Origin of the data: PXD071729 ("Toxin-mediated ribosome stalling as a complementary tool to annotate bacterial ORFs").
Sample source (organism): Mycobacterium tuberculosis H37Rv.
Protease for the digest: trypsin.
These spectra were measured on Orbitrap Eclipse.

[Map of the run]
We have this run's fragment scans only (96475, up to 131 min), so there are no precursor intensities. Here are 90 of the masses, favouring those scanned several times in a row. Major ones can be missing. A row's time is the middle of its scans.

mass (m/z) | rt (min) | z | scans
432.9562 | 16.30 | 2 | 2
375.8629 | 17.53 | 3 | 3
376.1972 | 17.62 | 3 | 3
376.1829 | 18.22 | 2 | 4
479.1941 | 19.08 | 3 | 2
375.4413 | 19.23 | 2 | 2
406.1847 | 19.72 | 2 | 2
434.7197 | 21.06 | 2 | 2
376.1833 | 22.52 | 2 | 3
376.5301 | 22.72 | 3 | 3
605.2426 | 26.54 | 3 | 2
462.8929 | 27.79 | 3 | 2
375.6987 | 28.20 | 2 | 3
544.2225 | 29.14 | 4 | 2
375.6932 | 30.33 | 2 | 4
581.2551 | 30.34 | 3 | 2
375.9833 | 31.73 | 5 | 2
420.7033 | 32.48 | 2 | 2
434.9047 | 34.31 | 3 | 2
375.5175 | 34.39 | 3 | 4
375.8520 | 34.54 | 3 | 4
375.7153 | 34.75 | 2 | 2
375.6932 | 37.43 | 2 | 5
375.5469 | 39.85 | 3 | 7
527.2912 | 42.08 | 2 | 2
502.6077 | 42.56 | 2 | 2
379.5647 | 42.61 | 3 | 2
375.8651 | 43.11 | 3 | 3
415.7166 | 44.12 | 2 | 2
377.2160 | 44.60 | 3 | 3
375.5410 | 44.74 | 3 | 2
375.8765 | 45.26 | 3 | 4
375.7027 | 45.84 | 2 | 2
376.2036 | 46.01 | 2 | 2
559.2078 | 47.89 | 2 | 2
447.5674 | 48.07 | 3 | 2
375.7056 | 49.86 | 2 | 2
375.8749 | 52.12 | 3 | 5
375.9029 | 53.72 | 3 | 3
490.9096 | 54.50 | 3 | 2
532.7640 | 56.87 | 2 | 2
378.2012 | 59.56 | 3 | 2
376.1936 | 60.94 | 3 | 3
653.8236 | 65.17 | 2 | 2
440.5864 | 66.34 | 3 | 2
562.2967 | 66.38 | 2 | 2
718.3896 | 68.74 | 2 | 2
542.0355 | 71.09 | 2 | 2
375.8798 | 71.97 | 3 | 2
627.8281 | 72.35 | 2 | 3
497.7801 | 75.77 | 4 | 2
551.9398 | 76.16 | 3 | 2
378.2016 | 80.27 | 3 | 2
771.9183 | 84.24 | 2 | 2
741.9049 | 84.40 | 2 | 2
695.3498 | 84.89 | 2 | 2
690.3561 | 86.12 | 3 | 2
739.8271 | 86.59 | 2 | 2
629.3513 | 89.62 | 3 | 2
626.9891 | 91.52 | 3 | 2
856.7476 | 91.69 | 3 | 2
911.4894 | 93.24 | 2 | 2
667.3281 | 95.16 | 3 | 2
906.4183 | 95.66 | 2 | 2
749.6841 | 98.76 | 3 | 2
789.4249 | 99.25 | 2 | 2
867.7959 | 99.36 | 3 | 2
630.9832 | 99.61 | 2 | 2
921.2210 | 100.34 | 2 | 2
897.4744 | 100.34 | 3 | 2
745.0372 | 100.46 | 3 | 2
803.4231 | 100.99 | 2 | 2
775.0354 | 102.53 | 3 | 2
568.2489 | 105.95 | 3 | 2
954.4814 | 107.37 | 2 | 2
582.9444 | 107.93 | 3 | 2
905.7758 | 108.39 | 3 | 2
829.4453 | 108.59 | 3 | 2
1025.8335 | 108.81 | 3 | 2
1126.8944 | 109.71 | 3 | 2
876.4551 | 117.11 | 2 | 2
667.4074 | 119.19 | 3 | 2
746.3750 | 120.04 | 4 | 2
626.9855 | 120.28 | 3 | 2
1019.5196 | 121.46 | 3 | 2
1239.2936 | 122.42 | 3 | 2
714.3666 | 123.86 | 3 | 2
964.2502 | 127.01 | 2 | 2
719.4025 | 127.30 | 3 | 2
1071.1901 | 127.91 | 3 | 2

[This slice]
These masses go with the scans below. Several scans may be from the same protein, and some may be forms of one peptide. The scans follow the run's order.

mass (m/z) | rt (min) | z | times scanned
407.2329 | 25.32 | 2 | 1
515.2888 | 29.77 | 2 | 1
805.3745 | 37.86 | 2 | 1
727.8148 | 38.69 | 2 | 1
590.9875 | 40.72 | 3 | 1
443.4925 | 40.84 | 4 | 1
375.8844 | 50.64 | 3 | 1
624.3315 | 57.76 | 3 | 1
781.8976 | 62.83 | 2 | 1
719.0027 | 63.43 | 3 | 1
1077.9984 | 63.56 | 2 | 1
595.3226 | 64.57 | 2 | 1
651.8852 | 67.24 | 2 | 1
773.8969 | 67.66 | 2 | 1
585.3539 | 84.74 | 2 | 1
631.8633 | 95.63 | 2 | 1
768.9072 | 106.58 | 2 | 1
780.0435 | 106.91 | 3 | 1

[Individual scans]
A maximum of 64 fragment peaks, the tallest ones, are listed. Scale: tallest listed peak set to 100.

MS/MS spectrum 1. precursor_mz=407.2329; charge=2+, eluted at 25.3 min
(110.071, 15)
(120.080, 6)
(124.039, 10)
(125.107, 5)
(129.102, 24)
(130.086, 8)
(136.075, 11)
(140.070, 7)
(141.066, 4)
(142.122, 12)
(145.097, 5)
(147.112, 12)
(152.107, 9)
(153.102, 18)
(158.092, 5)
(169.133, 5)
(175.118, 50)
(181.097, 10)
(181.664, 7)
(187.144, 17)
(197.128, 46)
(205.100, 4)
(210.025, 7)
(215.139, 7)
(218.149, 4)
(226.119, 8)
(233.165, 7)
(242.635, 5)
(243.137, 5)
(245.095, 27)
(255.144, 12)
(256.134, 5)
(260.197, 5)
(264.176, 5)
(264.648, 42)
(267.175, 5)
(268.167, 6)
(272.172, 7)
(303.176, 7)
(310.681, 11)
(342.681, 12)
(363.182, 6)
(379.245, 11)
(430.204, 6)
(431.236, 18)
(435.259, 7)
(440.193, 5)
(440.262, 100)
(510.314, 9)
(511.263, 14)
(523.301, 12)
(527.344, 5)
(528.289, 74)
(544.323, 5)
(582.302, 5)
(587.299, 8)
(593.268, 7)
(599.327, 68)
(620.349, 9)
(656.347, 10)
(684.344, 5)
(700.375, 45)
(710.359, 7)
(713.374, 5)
Peptide: LTAPQQR (high)
Source protein: HTH-type transcriptional repressor Rv2887 (Rv2887, P9WME9)
Explained peaks:
  158.092 y1-NH3
  175.118 y1
  187.144 a2
  197.128 b2-H2O
  215.139 b2
  226.119 int PQ
  256.134 y4-NH3(2+)
  264.648 y4(2+)
  268.167 b3-H2O
  303.176 y2
  431.236 y3
  511.263 y4-NH3
  528.289 y4
  582.302 y5-NH3
  599.327 y5
  700.375 y6

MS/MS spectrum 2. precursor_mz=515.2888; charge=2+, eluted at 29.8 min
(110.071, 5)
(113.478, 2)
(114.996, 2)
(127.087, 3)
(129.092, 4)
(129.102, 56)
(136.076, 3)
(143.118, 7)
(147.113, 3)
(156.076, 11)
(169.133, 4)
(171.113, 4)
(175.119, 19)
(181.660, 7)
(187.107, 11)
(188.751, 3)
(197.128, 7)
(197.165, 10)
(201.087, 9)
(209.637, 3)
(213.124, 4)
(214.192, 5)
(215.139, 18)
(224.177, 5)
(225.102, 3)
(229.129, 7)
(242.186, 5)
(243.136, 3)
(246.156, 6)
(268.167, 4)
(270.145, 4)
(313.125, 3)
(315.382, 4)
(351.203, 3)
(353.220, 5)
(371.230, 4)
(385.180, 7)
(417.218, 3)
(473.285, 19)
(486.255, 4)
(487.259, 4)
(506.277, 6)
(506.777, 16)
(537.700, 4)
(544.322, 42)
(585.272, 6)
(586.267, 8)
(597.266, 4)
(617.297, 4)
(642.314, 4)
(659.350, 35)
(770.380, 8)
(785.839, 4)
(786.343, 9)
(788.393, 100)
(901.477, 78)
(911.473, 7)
Peptide: KLEDAGAVAR (high)
Source protein: HTH-type transcriptional repressor Rv2887 (Rv2887, P9WME9)
Explained peaks:
  143.118 int AV-CO
  171.113 int AV
  175.119 y1
  214.192 a2
  215.139 int LE-CO
  224.177 b2-H2O
  229.129 y2-NH3
  242.186 b2
  243.136 int LE
  246.156 y2
  270.145 b5-H2O(2+)
  353.220 b3-H2O
  371.230 b3
  473.285 y5
  486.255 b4
  506.777 precursor-NH3(2+)
  544.322 y6
  642.314 y7-NH3
  659.350 y7
  770.380 y8-H2O
  788.393 y8
  901.477 y9

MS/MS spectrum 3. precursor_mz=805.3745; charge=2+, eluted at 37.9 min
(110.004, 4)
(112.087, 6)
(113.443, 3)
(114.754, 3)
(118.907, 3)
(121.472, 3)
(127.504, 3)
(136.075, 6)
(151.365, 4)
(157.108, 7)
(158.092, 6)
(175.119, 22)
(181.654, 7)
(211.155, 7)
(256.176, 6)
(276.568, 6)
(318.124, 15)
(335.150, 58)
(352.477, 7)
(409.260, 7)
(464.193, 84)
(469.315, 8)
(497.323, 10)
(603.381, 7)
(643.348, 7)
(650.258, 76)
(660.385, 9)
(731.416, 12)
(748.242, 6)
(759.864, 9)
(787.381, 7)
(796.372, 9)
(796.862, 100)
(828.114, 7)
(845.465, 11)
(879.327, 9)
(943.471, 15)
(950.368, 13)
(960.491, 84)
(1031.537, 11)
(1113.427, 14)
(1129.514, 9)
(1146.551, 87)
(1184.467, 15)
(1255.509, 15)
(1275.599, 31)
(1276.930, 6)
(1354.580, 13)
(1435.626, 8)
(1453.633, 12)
Peptide: RVVAAYANDADEC[+57.0215]R (high)
Source protein: Uncharacterized protein (Rv3489, I6YC91)
Explained peaks:
  112.087 imm(R-NH3)
  136.075 imm(Y)
  157.108 y1-H2O
  158.092 y1-NH3
  175.119 y1
  256.176 b2
  318.124 y2-NH3
  335.150 y2
  409.260 b4-NH3
  464.193 y3
  497.323 b5
  643.348 b6-NH3
  650.258 y5
  660.385 b6
  731.416 b7
  796.372 precursor-H2O(2+)
  796.862 precursor-NH3(2+)
  845.465 b8
  879.327 y7
  943.471 b9-NH3
  950.368 y8
  960.491 b9
  1031.537 b10
  1113.427 y9
  1129.514 b11-NH3
  1146.551 b11
  1184.467 y10
  1255.509 y11
  1275.599 b12
  1354.580 y12
  1435.626 b13
  1453.633 y13

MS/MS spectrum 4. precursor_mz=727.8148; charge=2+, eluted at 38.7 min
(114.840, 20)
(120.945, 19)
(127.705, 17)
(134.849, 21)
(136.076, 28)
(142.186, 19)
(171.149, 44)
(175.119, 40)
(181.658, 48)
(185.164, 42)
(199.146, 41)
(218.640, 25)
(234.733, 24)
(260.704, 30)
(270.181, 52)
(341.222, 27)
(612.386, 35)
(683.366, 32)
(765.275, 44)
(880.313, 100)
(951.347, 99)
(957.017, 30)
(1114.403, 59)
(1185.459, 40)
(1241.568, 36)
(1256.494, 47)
Peptide: VVAAYAN[+0.9840]DADEC[+57.0215]R (high)
Source protein: Uncharacterized protein (Rv3489, I6YC91)
Explained peaks:
  136.076 imm(Y)
  171.149 a2
  175.119 y1
  199.146 b2
  270.181 b3
  341.222 b4
  765.275 y6
  880.313 y7
  951.347 y8
  1114.403 y9
  1185.459 y10
  1256.494 y11

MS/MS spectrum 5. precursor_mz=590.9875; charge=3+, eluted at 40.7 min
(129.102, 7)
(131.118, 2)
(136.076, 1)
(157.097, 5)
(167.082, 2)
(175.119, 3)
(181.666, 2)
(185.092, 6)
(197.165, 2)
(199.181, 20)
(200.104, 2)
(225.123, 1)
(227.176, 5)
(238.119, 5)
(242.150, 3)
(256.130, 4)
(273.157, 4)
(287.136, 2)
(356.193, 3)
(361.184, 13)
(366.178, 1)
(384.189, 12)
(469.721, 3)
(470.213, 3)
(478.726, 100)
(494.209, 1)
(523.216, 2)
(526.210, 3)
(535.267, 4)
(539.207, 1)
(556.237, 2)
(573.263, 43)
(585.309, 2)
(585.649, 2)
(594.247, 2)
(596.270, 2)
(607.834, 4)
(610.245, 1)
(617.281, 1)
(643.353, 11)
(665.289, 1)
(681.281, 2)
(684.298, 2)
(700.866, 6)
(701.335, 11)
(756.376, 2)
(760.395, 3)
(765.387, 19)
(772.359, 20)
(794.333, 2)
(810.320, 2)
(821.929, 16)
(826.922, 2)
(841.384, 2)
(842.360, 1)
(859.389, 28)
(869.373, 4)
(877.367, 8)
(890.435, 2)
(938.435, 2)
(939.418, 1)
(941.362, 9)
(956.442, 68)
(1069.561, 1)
Peptide: KLEDAGAVARPASVSSGR (fairly high)
Source protein: HTH-type transcriptional repressor Rv2887 (Rv2887, P9WME9)
Explained peaks:
  175.119 y1
  585.309 precursor-NH3(3+)
  607.834 y13(2+)
  643.353 y14(2+)
  700.866 y15(2+)
  756.376 y16-H2O(2+)
  760.395 y8
  765.387 y16(2+)
  821.929 y17(2+)
Another precursor seems to contribute: IQMEAAGM[+15.9949]C[+57.0215]R (2+), giving b2 242.150, y4 539.207, y5 610.245, y6 681.281, y7 810.320, y8 941.362

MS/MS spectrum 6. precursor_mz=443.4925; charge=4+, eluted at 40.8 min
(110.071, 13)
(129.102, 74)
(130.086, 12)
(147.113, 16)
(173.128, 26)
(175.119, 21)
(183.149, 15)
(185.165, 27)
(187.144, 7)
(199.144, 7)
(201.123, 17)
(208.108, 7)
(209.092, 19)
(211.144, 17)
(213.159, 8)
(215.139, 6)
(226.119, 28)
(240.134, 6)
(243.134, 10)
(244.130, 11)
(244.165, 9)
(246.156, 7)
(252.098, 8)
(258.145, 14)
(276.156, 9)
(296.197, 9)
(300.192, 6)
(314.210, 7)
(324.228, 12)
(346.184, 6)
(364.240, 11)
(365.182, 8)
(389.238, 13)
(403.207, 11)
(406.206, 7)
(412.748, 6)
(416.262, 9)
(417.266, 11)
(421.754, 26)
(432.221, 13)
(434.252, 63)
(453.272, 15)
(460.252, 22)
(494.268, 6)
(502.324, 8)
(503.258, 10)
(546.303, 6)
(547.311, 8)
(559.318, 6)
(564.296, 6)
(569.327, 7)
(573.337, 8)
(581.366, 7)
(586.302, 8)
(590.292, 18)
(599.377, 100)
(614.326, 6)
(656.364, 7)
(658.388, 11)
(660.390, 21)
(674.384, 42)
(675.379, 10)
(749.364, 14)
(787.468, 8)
Peptide: KLEDAGAVARPASVSSGR (low)
Source protein: HTH-type transcriptional repressor Rv2887 (Rv2887, P9WME9), if the peptide is right
Explained peaks:
  175.119 y1
  244.130 y5-H2O(2+)
  406.206 y4
  494.268 y10(2+)
  546.303 b11-NH3(2+)
  614.326 b6
  674.384 b14-H2O(2+)
Another precursor seems to contribute: VLTIANQK (2+), giving y1 147.113, b2 213.159, b3 314.210, y4 460.252, y5 573.337, y7 787.468

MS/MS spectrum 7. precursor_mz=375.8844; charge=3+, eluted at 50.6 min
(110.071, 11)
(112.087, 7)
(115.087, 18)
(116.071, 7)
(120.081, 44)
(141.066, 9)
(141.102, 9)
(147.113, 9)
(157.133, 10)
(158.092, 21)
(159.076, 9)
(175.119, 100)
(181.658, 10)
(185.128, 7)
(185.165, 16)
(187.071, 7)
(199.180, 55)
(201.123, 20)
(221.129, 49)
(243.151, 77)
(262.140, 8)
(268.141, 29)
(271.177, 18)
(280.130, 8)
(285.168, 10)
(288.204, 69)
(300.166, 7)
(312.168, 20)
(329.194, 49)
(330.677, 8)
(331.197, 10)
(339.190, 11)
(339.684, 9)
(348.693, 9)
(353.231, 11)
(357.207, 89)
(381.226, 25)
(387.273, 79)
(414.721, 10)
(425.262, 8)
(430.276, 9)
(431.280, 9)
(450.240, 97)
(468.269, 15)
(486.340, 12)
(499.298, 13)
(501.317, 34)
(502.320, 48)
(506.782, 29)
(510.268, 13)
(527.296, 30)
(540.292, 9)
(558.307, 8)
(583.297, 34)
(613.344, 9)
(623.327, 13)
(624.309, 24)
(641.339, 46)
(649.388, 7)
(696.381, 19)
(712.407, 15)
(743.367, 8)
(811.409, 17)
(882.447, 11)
Peptide: LIADLDRPGR (high)
Source protein: Dethiobiotin synthetase BioD (bioD, P9WPQ5)
Explained peaks:
  112.087 imm(R-NH3)
  157.133 int IA-CO
  158.092 y1-NH3
  159.076 int AD-CO
  175.119 y1
  185.128 int IA
  187.071 int AD
  199.180 a2
  243.151 y4(2+)
  312.168 y3-NH3
  329.194 y3
  348.693 y6-NH3(2+)
  357.207 y6(2+)
  414.721 y7(2+)
  450.240 y8(2+)
  468.269 y4-NH3
  506.782 y9(2+)
  583.297 y5-NH3
  696.381 y6-NH3
  811.409 y7-NH3
  882.447 y8-NH3
Another precursor seems to contribute: QRLENVVIR (3+), giving b2 285.168, y2 288.204, y3 387.273, y4 486.340, b4 527.296, b5 641.339

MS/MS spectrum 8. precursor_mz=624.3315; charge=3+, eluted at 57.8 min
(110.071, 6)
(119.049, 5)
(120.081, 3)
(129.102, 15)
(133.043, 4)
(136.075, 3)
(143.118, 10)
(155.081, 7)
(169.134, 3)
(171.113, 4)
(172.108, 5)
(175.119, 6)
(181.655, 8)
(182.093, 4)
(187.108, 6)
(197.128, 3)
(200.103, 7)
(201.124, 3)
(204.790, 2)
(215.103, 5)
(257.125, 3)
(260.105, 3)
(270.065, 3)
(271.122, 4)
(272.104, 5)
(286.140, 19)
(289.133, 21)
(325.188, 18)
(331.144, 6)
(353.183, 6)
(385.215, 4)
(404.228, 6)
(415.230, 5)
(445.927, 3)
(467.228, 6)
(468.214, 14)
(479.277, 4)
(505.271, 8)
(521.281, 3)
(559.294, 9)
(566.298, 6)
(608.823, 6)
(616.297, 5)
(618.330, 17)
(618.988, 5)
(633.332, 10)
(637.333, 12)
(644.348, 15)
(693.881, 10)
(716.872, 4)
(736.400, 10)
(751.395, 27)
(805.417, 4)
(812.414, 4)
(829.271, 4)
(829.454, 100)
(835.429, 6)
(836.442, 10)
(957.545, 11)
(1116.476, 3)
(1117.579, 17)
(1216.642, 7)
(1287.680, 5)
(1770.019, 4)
Peptide: QAGIDVAVC[+57.0215]KPVQTGTAR (high)
Source protein: Dethiobiotin synthetase BioD (bioD, P9WPQ5)
Explained peaks:
  133.043 imm(C(cam))
  143.118 int GI-CO
  169.134 int PV-CO
  171.113 int GI
  172.108 a2
  175.119 y1
  182.093 b2-H2O
  187.108 int DV-CO
  197.128 int PV
  200.103 b2
  215.103 int DV
  257.125 b3
  260.105 int VC[+57.0215]
  286.140 int GID
  289.133 int C[+57.0215]K
  325.188 int PVQ
  331.144 int AVC[+57.0215]
  353.183 b4-NH3
  404.228 y4
  415.230 y8(2+)
  467.228 b5-H2O
  468.214 b5-NH3
  479.277 y9(2+)
  505.271 y5
  559.294 y10(2+)
  566.298 b6-H2O
  608.823 y11(2+)
  616.297 y6-NH3
  618.330 precursor-H2O(3+)
  633.332 y6
  637.333 b7-H2O
  644.348 y12(2+)
  693.881 y13(2+)
  736.400 b8-H2O
  751.395 y14(2+)
  829.454 y8
  836.442 y16(2+)
  957.545 y9
  1117.579 y10
  1216.642 y11
  1287.680 y12

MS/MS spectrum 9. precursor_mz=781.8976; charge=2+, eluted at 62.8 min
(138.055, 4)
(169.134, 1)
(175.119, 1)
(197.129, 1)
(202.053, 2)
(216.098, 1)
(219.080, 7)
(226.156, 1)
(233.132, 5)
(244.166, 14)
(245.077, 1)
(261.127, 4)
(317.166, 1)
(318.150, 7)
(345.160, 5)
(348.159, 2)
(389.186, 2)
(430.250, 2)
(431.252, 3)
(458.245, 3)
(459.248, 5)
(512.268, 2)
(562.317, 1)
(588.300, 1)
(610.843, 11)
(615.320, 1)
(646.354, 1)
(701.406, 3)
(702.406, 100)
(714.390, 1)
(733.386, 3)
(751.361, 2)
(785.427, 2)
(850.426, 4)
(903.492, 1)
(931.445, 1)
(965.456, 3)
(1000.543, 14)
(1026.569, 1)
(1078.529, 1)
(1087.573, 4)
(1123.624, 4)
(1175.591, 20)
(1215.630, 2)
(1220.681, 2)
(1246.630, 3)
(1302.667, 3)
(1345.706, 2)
Peptide: M[+15.9949]LSQSPGLSSAELAR (high)
Source protein: HTH-type transcriptional repressor Rv2887 (Rv2887, P9WME9)
Explained peaks:
  175.119 y1
  197.129 b2-CH4SO
  233.132 a2
  261.127 b2
  348.159 b3
  646.354 y6
  733.386 y7
  903.492 y9
  1000.543 y10
  1087.573 y11
  1215.630 y12
  1302.667 y13
Another precursor seems to contribute: AM[+15.9949]VAPLDVSSSESVR (2+), giving b2 219.080, b3 318.150, b4 389.186, y7 751.361, y8 850.426, y9 965.456, y11 1175.591, y12 1246.630, y13 1345.706

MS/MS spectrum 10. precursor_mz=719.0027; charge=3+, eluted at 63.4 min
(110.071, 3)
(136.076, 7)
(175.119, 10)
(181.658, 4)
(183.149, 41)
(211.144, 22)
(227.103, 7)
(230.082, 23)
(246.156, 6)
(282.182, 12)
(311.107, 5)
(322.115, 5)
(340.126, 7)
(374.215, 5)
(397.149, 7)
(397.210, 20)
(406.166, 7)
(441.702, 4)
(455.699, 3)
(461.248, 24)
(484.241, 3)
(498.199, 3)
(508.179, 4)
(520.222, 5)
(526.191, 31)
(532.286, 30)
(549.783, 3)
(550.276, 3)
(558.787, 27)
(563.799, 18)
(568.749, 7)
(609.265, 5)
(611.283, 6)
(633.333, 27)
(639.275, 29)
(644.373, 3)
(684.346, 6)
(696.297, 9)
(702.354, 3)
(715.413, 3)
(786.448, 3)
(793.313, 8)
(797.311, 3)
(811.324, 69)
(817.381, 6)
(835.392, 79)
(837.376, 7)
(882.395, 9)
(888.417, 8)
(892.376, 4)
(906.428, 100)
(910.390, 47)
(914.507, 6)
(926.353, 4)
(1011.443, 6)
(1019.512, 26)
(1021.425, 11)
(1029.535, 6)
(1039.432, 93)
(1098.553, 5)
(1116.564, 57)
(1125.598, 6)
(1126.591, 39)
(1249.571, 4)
Peptide: SDHGEIGDVEPLADSTASQAR (high)
Source protein: Uncharacterized protein (Rv3489, I6YC91)
Explained peaks:
  110.071 imm(H)
  175.119 y1
  183.149 int PL-CO
  211.144 int PL
  227.103 int EP
  246.156 y2
  282.182 int PLA
  322.115 b3-H2O
  340.126 b3
  374.215 y3
  397.149 b4
  397.210 int PLAD
  406.166 b8(2+)
  455.699 b9(2+)
  461.248 y4
  484.241 int PLADS
  498.199 a5
  508.179 b5-H2O
  520.222 b10(2+)
  526.191 b5
  532.286 y5
  549.783 y11-H2O(2+)
  550.276 y11-NH3(2+)
  558.787 y11(2+)
  568.749 b11(2+)
  611.283 a6
  633.333 y6
  639.275 b6
  696.297 b7
  702.354 y7-H2O
  793.313 b8-H2O
  811.324 b8
  817.381 y8-H2O
  835.392 y8
  882.395 b18-H2O(2+)
  888.417 y9-H2O
  892.376 b9-H2O
  906.428 y9
  910.390 b9
  1011.443 a10
  1019.512 y10
  1021.425 b10-H2O
  1039.432 b10
  1098.553 y11-H2O
  1116.564 y11
  1249.571 b12
Another precursor seems to contribute: YM[+15.9949]PNGAAAAVGLER (2+), giving b2 311.107, y6 644.373, y7 715.413, y8 786.448, y10 914.507, y12 1125.598

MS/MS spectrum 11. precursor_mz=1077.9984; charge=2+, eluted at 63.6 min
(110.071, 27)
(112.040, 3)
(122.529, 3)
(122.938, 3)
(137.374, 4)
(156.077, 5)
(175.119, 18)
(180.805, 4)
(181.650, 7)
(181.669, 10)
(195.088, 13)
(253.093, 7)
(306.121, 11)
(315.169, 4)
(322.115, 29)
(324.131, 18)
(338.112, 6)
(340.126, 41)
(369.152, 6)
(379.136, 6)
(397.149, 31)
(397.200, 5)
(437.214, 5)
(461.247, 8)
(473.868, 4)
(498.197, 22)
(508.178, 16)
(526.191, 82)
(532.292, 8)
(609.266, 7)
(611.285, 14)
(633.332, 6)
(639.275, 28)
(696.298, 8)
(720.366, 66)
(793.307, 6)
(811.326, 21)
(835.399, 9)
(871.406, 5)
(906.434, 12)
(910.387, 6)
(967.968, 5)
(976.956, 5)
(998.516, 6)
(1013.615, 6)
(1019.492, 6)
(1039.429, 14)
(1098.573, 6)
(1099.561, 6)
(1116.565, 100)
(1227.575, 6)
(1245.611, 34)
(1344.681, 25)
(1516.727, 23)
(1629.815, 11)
Same neutral mass as scan 10, in a different charge state and at about the same time. Recurring here: that scan's b10, y1, y4, y5, y6, y8, y9 and y11.
Peptide: SDHGEIGDVEPLADSTASQAR (high)
Source protein: Uncharacterized protein (Rv3489, I6YC91)
Explained peaks:
  110.071 imm(H)
  175.119 y1
  195.088 int HG
  253.093 int DH
  306.121 int HGE-H2O
  322.115 b3-H2O
  324.131 int HGE
  340.126 b3
  369.152 a4
  379.136 b4-H2O
  397.149 b4
  437.214 int HGEI
  461.247 y4
  498.197 a5
  508.178 b5-H2O
  526.191 b5
  532.292 y5
  633.332 y6
  639.275 b6
  696.298 b7
  720.366 y7
  793.307 b8-H2O
  811.326 b8
  835.399 y8
  906.434 y9
  910.387 b9
  967.968 y19-H2O(2+)
  1039.429 b10
  1116.565 y11
  1245.611 y12
  1344.681 y13
  1516.727 y15
  1629.815 y16

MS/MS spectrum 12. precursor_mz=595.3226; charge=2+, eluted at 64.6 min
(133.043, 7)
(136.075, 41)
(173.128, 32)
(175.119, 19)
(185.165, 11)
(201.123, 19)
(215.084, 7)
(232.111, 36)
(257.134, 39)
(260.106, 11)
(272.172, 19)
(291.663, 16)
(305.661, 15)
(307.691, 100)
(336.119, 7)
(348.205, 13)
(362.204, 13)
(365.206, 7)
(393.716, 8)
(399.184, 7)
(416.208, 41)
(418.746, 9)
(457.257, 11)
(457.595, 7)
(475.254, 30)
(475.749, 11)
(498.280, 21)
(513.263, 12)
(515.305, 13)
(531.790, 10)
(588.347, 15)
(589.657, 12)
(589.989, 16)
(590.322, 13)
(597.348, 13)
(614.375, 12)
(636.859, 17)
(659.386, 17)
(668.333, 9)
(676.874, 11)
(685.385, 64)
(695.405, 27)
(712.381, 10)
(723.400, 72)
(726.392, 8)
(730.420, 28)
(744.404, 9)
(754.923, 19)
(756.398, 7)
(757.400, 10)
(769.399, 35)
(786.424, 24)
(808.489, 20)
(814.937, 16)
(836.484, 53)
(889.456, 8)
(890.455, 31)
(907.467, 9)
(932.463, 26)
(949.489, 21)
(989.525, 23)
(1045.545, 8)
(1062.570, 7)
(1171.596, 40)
Peptide: TVVC[+57.0215]AALASAAR (high)
Source protein: Dethiobiotin synthetase BioD (bioD, P9WPQ5)
Explained peaks:
  133.043 imm(C(cam))
  173.128 a2
  175.119 y1
  201.123 b2
  457.257 y5-H2O
  588.347 y6
  659.386 y7
  730.420 y8
  786.424 b8
  890.455 y9
  989.525 y10
Another precursor seems to contribute: C[+57.0215]VRPPILYGDVSRPR (3+), giving b2 260.106, y2 272.172, b3 416.208, b4 513.263, y4 515.305, y5 614.375, b6 723.400, b7 836.484, y8 949.489, y9 1062.570, b10 1171.596

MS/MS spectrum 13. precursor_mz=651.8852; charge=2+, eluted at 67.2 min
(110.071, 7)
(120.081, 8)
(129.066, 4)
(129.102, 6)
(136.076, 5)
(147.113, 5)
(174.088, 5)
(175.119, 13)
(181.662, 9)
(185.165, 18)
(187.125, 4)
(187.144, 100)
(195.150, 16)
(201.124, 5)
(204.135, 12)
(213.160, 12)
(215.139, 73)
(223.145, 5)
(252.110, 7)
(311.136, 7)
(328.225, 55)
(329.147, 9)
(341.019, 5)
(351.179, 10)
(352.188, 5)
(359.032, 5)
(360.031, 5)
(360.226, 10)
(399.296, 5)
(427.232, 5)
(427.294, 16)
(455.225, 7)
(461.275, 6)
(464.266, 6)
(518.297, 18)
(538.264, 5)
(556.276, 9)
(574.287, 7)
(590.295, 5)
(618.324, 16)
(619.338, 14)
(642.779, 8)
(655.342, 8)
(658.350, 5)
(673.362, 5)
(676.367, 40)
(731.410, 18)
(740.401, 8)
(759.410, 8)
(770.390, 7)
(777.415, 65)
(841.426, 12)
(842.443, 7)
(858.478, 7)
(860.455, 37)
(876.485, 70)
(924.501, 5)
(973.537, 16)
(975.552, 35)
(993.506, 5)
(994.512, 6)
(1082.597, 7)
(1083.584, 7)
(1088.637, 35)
Peptide: TILVVTGTGTGVGK (high)
Source protein: Dethiobiotin synthetase BioD (bioD, P9WPQ5)
Explained peaks:
  129.102 y1-H2O
  147.113 y1
  185.165 int LV-CO
  187.144 a2
  201.124 int VT
  204.135 y2
  213.160 int LV
  215.139 b2
  328.225 b3
  360.226 y4
  399.296 a4
  427.294 b4
  461.275 y5
  518.297 y6
  658.350 y8-H2O
  676.367 y8
  759.410 y9-H2O
  777.415 y9
  858.478 y10-H2O
  876.485 y10
  975.552 y11
  1088.637 y12

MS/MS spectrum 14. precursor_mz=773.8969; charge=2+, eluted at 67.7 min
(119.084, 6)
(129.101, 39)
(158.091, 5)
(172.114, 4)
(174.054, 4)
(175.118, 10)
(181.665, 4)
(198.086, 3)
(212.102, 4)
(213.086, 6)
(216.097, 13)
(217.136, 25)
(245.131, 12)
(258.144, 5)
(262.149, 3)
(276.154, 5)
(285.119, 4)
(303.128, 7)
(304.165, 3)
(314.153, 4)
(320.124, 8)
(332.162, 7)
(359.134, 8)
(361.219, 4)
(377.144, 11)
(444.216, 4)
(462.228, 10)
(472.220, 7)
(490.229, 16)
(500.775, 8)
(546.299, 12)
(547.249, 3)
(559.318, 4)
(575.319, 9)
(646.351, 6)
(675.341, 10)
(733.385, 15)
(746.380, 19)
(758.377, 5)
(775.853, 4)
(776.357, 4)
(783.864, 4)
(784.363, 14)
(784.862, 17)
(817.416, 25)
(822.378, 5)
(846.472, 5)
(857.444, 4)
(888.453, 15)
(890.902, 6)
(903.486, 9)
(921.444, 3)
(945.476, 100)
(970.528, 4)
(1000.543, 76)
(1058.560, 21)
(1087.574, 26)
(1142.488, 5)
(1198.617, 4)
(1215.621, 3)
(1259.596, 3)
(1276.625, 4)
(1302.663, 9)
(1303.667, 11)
Relative to scan 9, the neutral mass is about 16.00 Da lighter. The peaks in common include that scan's y1, y6, y7, y9, y10, y11, y12 and y13. Moved by the same mass: that scan's b2 to 245.131, b3 to 332.162.
Peptide: MLSQSPGLSSAELAR (high)
Source protein: HTH-type transcriptional repressor Rv2887 (Rv2887, P9WME9)
Explained peaks:
  158.091 y1-NH3
  175.118 y1
  217.136 a2
  245.131 b2
  258.144 int GLS
  285.119 int SQS-H2O
  303.128 int SQS
  304.165 a3
  314.153 b3-H2O
  332.162 b3
  500.775 y10(2+)
  547.249 b5
  559.318 y5
  646.351 y6
  733.385 y7
  846.472 y8
  903.486 y9
  1000.543 y10
  1087.574 y11
  1198.617 y12-NH3
  1215.621 y12
  1302.663 y13
  1303.667 y13 iso1

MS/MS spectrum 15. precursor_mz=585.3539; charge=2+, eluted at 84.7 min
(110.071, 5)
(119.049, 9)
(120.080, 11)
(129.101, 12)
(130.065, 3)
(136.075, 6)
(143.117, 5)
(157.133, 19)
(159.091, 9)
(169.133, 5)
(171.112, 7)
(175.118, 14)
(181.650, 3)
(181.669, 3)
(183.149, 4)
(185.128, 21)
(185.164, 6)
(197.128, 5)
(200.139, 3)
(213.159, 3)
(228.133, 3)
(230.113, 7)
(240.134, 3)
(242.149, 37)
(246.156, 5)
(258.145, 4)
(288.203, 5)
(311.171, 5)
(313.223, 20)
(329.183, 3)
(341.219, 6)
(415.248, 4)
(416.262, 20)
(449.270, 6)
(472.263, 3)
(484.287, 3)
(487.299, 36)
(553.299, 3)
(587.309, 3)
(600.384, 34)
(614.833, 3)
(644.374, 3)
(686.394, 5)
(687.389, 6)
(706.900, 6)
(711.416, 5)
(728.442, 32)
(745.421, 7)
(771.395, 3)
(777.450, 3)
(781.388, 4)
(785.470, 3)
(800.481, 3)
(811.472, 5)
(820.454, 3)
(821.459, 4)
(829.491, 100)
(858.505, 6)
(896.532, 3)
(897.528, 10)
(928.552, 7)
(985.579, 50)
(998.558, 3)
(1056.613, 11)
Peptide: LAGVTQLAGLAR (high)
Source protein: Dethiobiotin synthetase BioD (bioD, P9WPQ5)
Explained peaks:
  143.117 int GL-CO
  157.133 a2
  171.112 int GL
  175.118 y1
  185.128 b2
  228.133 int AGV
  230.113 int TQ
  240.134 int GVT-H2O
  242.149 b3
  246.156 y2
  258.145 int GVT
  311.171 int VTQ-H2O
  313.223 a4
  329.183 int VTQ
  341.219 b4
  415.248 y8(2+)
  416.262 y4
  484.287 y10-H2O(2+)
  487.299 y5
  553.299 b6-NH3
  600.384 y6
  711.416 y7-NH3
  728.442 y7
  811.472 b9
  829.491 y8
  928.552 y9
  985.579 y10
  1056.613 y11

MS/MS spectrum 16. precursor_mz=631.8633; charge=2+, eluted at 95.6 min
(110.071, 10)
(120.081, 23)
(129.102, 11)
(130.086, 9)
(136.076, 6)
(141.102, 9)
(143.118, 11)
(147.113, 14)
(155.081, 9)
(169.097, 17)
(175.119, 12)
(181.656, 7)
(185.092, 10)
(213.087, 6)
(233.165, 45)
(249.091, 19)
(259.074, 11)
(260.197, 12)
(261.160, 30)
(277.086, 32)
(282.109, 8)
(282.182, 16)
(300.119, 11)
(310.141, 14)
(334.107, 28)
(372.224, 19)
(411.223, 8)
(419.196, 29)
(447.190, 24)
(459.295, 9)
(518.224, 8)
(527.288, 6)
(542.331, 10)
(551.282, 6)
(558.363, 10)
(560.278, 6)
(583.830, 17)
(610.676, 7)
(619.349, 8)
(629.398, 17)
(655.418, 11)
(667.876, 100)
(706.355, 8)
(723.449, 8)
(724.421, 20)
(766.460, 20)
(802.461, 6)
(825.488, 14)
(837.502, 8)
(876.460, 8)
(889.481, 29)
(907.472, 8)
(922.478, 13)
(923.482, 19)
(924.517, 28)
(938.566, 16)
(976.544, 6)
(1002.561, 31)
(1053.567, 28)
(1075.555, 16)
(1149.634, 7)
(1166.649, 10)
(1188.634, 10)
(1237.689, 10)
Peptide: IFLSM[+15.9949]LGIGPAK (high)
Source protein: Uncharacterized protein (Rv3489, I6YC91)
Explained peaks:
  120.081 imm(F)
  129.102 y1-H2O
  130.086 y1-NH3
  147.113 y1
  233.165 a2
  261.160 b2
  372.224 y4
  542.331 y6
  655.418 y7
  825.488 y9-CH4SO
  889.481 y9
  938.566 y10-CH4SO
  1002.561 y10
  1149.634 y11
Another precursor seems to contribute: M[+15.9949]EGIIPAIESAHAVAGALK (3+), giving y2 260.197, b2 277.086, b3 334.107, b4 447.190, y5 459.295, y6 558.363, b5 560.278, y7 629.398, y8 766.460, y11 1053.567, y12 1166.649, y13 1237.689

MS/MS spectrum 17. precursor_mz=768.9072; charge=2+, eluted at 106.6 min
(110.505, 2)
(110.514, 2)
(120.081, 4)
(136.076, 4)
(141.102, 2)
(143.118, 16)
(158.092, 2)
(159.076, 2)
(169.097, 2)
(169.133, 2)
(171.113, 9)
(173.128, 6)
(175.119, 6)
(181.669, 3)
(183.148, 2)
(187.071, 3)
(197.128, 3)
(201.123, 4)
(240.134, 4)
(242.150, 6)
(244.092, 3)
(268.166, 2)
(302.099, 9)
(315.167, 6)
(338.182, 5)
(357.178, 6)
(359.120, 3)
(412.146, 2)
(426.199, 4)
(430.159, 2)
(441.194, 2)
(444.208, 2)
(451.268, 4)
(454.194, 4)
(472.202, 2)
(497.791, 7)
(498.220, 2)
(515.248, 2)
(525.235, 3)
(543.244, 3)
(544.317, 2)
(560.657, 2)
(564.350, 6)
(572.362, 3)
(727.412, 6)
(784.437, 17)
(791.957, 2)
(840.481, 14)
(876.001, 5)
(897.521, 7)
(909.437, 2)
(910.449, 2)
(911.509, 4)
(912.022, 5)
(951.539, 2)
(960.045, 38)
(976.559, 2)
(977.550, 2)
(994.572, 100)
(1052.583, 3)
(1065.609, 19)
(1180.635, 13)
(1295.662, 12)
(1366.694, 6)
Peptide: GLADDAPLGYLLYR (high)
Source protein: HTH-type transcriptional repressor Rv2887 (Rv2887, P9WME9)
Explained peaks:
  136.076 imm(Y)
  141.102 int AP-CO
  143.118 a2
  158.092 y1-NH3
  159.076 int AD-CO
  169.097 int AP
  171.113 b2
  175.119 y1
  187.071 int AD
  242.150 b3
  268.166 int PLG
  302.099 int ADD
  338.182 y2
  357.178 b4
  444.208 a5
  451.268 y3
  454.194 b5-H2O
  472.202 b5
  497.791 y8(2+)
  515.248 a6
  525.235 b6-H2O
  543.244 b6
  544.317 int PLGYL
  564.350 y4
  727.412 y5
  784.437 y6
  897.521 y7
  977.550 y8-NH3
  994.572 y8
  1065.609 y9
  1180.635 y10
  1295.662 y11
  1366.694 y12

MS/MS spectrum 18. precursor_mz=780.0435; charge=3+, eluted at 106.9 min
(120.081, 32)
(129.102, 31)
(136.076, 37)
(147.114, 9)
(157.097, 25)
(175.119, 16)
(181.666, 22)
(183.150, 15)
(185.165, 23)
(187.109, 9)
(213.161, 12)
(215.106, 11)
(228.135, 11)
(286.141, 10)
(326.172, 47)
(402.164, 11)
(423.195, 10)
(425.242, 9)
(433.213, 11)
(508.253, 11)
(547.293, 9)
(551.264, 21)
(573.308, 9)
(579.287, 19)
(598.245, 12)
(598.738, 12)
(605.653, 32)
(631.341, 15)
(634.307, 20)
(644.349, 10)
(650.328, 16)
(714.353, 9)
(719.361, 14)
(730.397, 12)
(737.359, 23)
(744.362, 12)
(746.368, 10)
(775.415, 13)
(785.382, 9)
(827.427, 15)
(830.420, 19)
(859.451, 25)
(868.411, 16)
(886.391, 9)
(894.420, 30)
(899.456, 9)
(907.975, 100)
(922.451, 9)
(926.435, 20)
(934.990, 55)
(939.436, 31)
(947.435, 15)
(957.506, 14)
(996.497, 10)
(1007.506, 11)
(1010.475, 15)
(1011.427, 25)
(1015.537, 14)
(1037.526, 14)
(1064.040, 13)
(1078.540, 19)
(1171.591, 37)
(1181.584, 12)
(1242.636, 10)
Peptide: AALPAGAASLDAGDFAAMSAAAFDR (fairly high)
Source protein: Dethiobiotin synthetase BioD (bioD, P9WPQ5)
Explained peaks:
  120.081 imm(F)
  175.119 y1
  508.253 y4
  579.287 y5
  650.328 y6
  737.359 y7
  939.436 y9
  1010.475 y10
  1181.584 b14

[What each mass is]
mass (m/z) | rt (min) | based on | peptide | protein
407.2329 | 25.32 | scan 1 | LTAPQQR | Rv2887
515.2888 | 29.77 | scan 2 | KLEDAGAVAR | Rv2887
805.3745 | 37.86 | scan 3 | RVVAAYANDADEC[+57.0215]R | Uncharacterized protein (I6YC91)
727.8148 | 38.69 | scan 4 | VVAAYAN[+0.9840]DADEC[+57.0215]R | Uncharacterized protein (I6YC91)
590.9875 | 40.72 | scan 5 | KLEDAGAVARPASVSSGR | Rv2887
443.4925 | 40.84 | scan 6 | KLEDAGAVARPASVSSGR (uncertain) | Rv2887, if the peptide is right
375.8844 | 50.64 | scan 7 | LIADLDRPGR | bioD
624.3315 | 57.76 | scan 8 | QAGIDVAVC[+57.0215]KPVQTGTAR | bioD
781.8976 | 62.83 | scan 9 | M[+15.9949]LSQSPGLSSAELAR | Rv2887
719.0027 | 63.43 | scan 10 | SDHGEIGDVEPLADSTASQAR | Uncharacterized protein (I6YC91)
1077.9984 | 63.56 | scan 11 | SDHGEIGDVEPLADSTASQAR | Uncharacterized protein (I6YC91)
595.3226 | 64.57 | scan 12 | TVVC[+57.0215]AALASAAR | bioD
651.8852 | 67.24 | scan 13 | TILVVTGTGTGVGK | bioD
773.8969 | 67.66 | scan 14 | MLSQSPGLSSAELAR | Rv2887
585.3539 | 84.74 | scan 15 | LAGVTQLAGLAR | bioD
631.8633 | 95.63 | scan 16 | IFLSM[+15.9949]LGIGPAK | Uncharacterized protein (I6YC91)
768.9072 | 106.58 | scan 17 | GLADDAPLGYLLYR | Rv2887
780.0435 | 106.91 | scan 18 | AALPAGAASLDAGDFAAMSAAAFDR | bioD

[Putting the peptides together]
- Scans 1, 2, 5, 9, 14 and 17: 5 peptides of HTH-type transcriptional repressor Rv2887 (Rv2887, P9WME9). These scans cover residues 2-15, 43-57, 72-89 and 121-127 of its 139 residues. Scan 6 may belong here too.
- Scans 3, 4, 10, 11 and 16: 4 peptides of Uncharacterized protein (Rv3489, I6YC91). These scans cover residues 5-51 of its 54 residues.
- Scans 7, 8, 12, 13, 15 and 18: 6 peptides of Dethiobiotin synthetase BioD (bioD, P9WPQ5). These scans cover residues 2-45, 56-67, 94-103 and 194-218 of its 226 residues.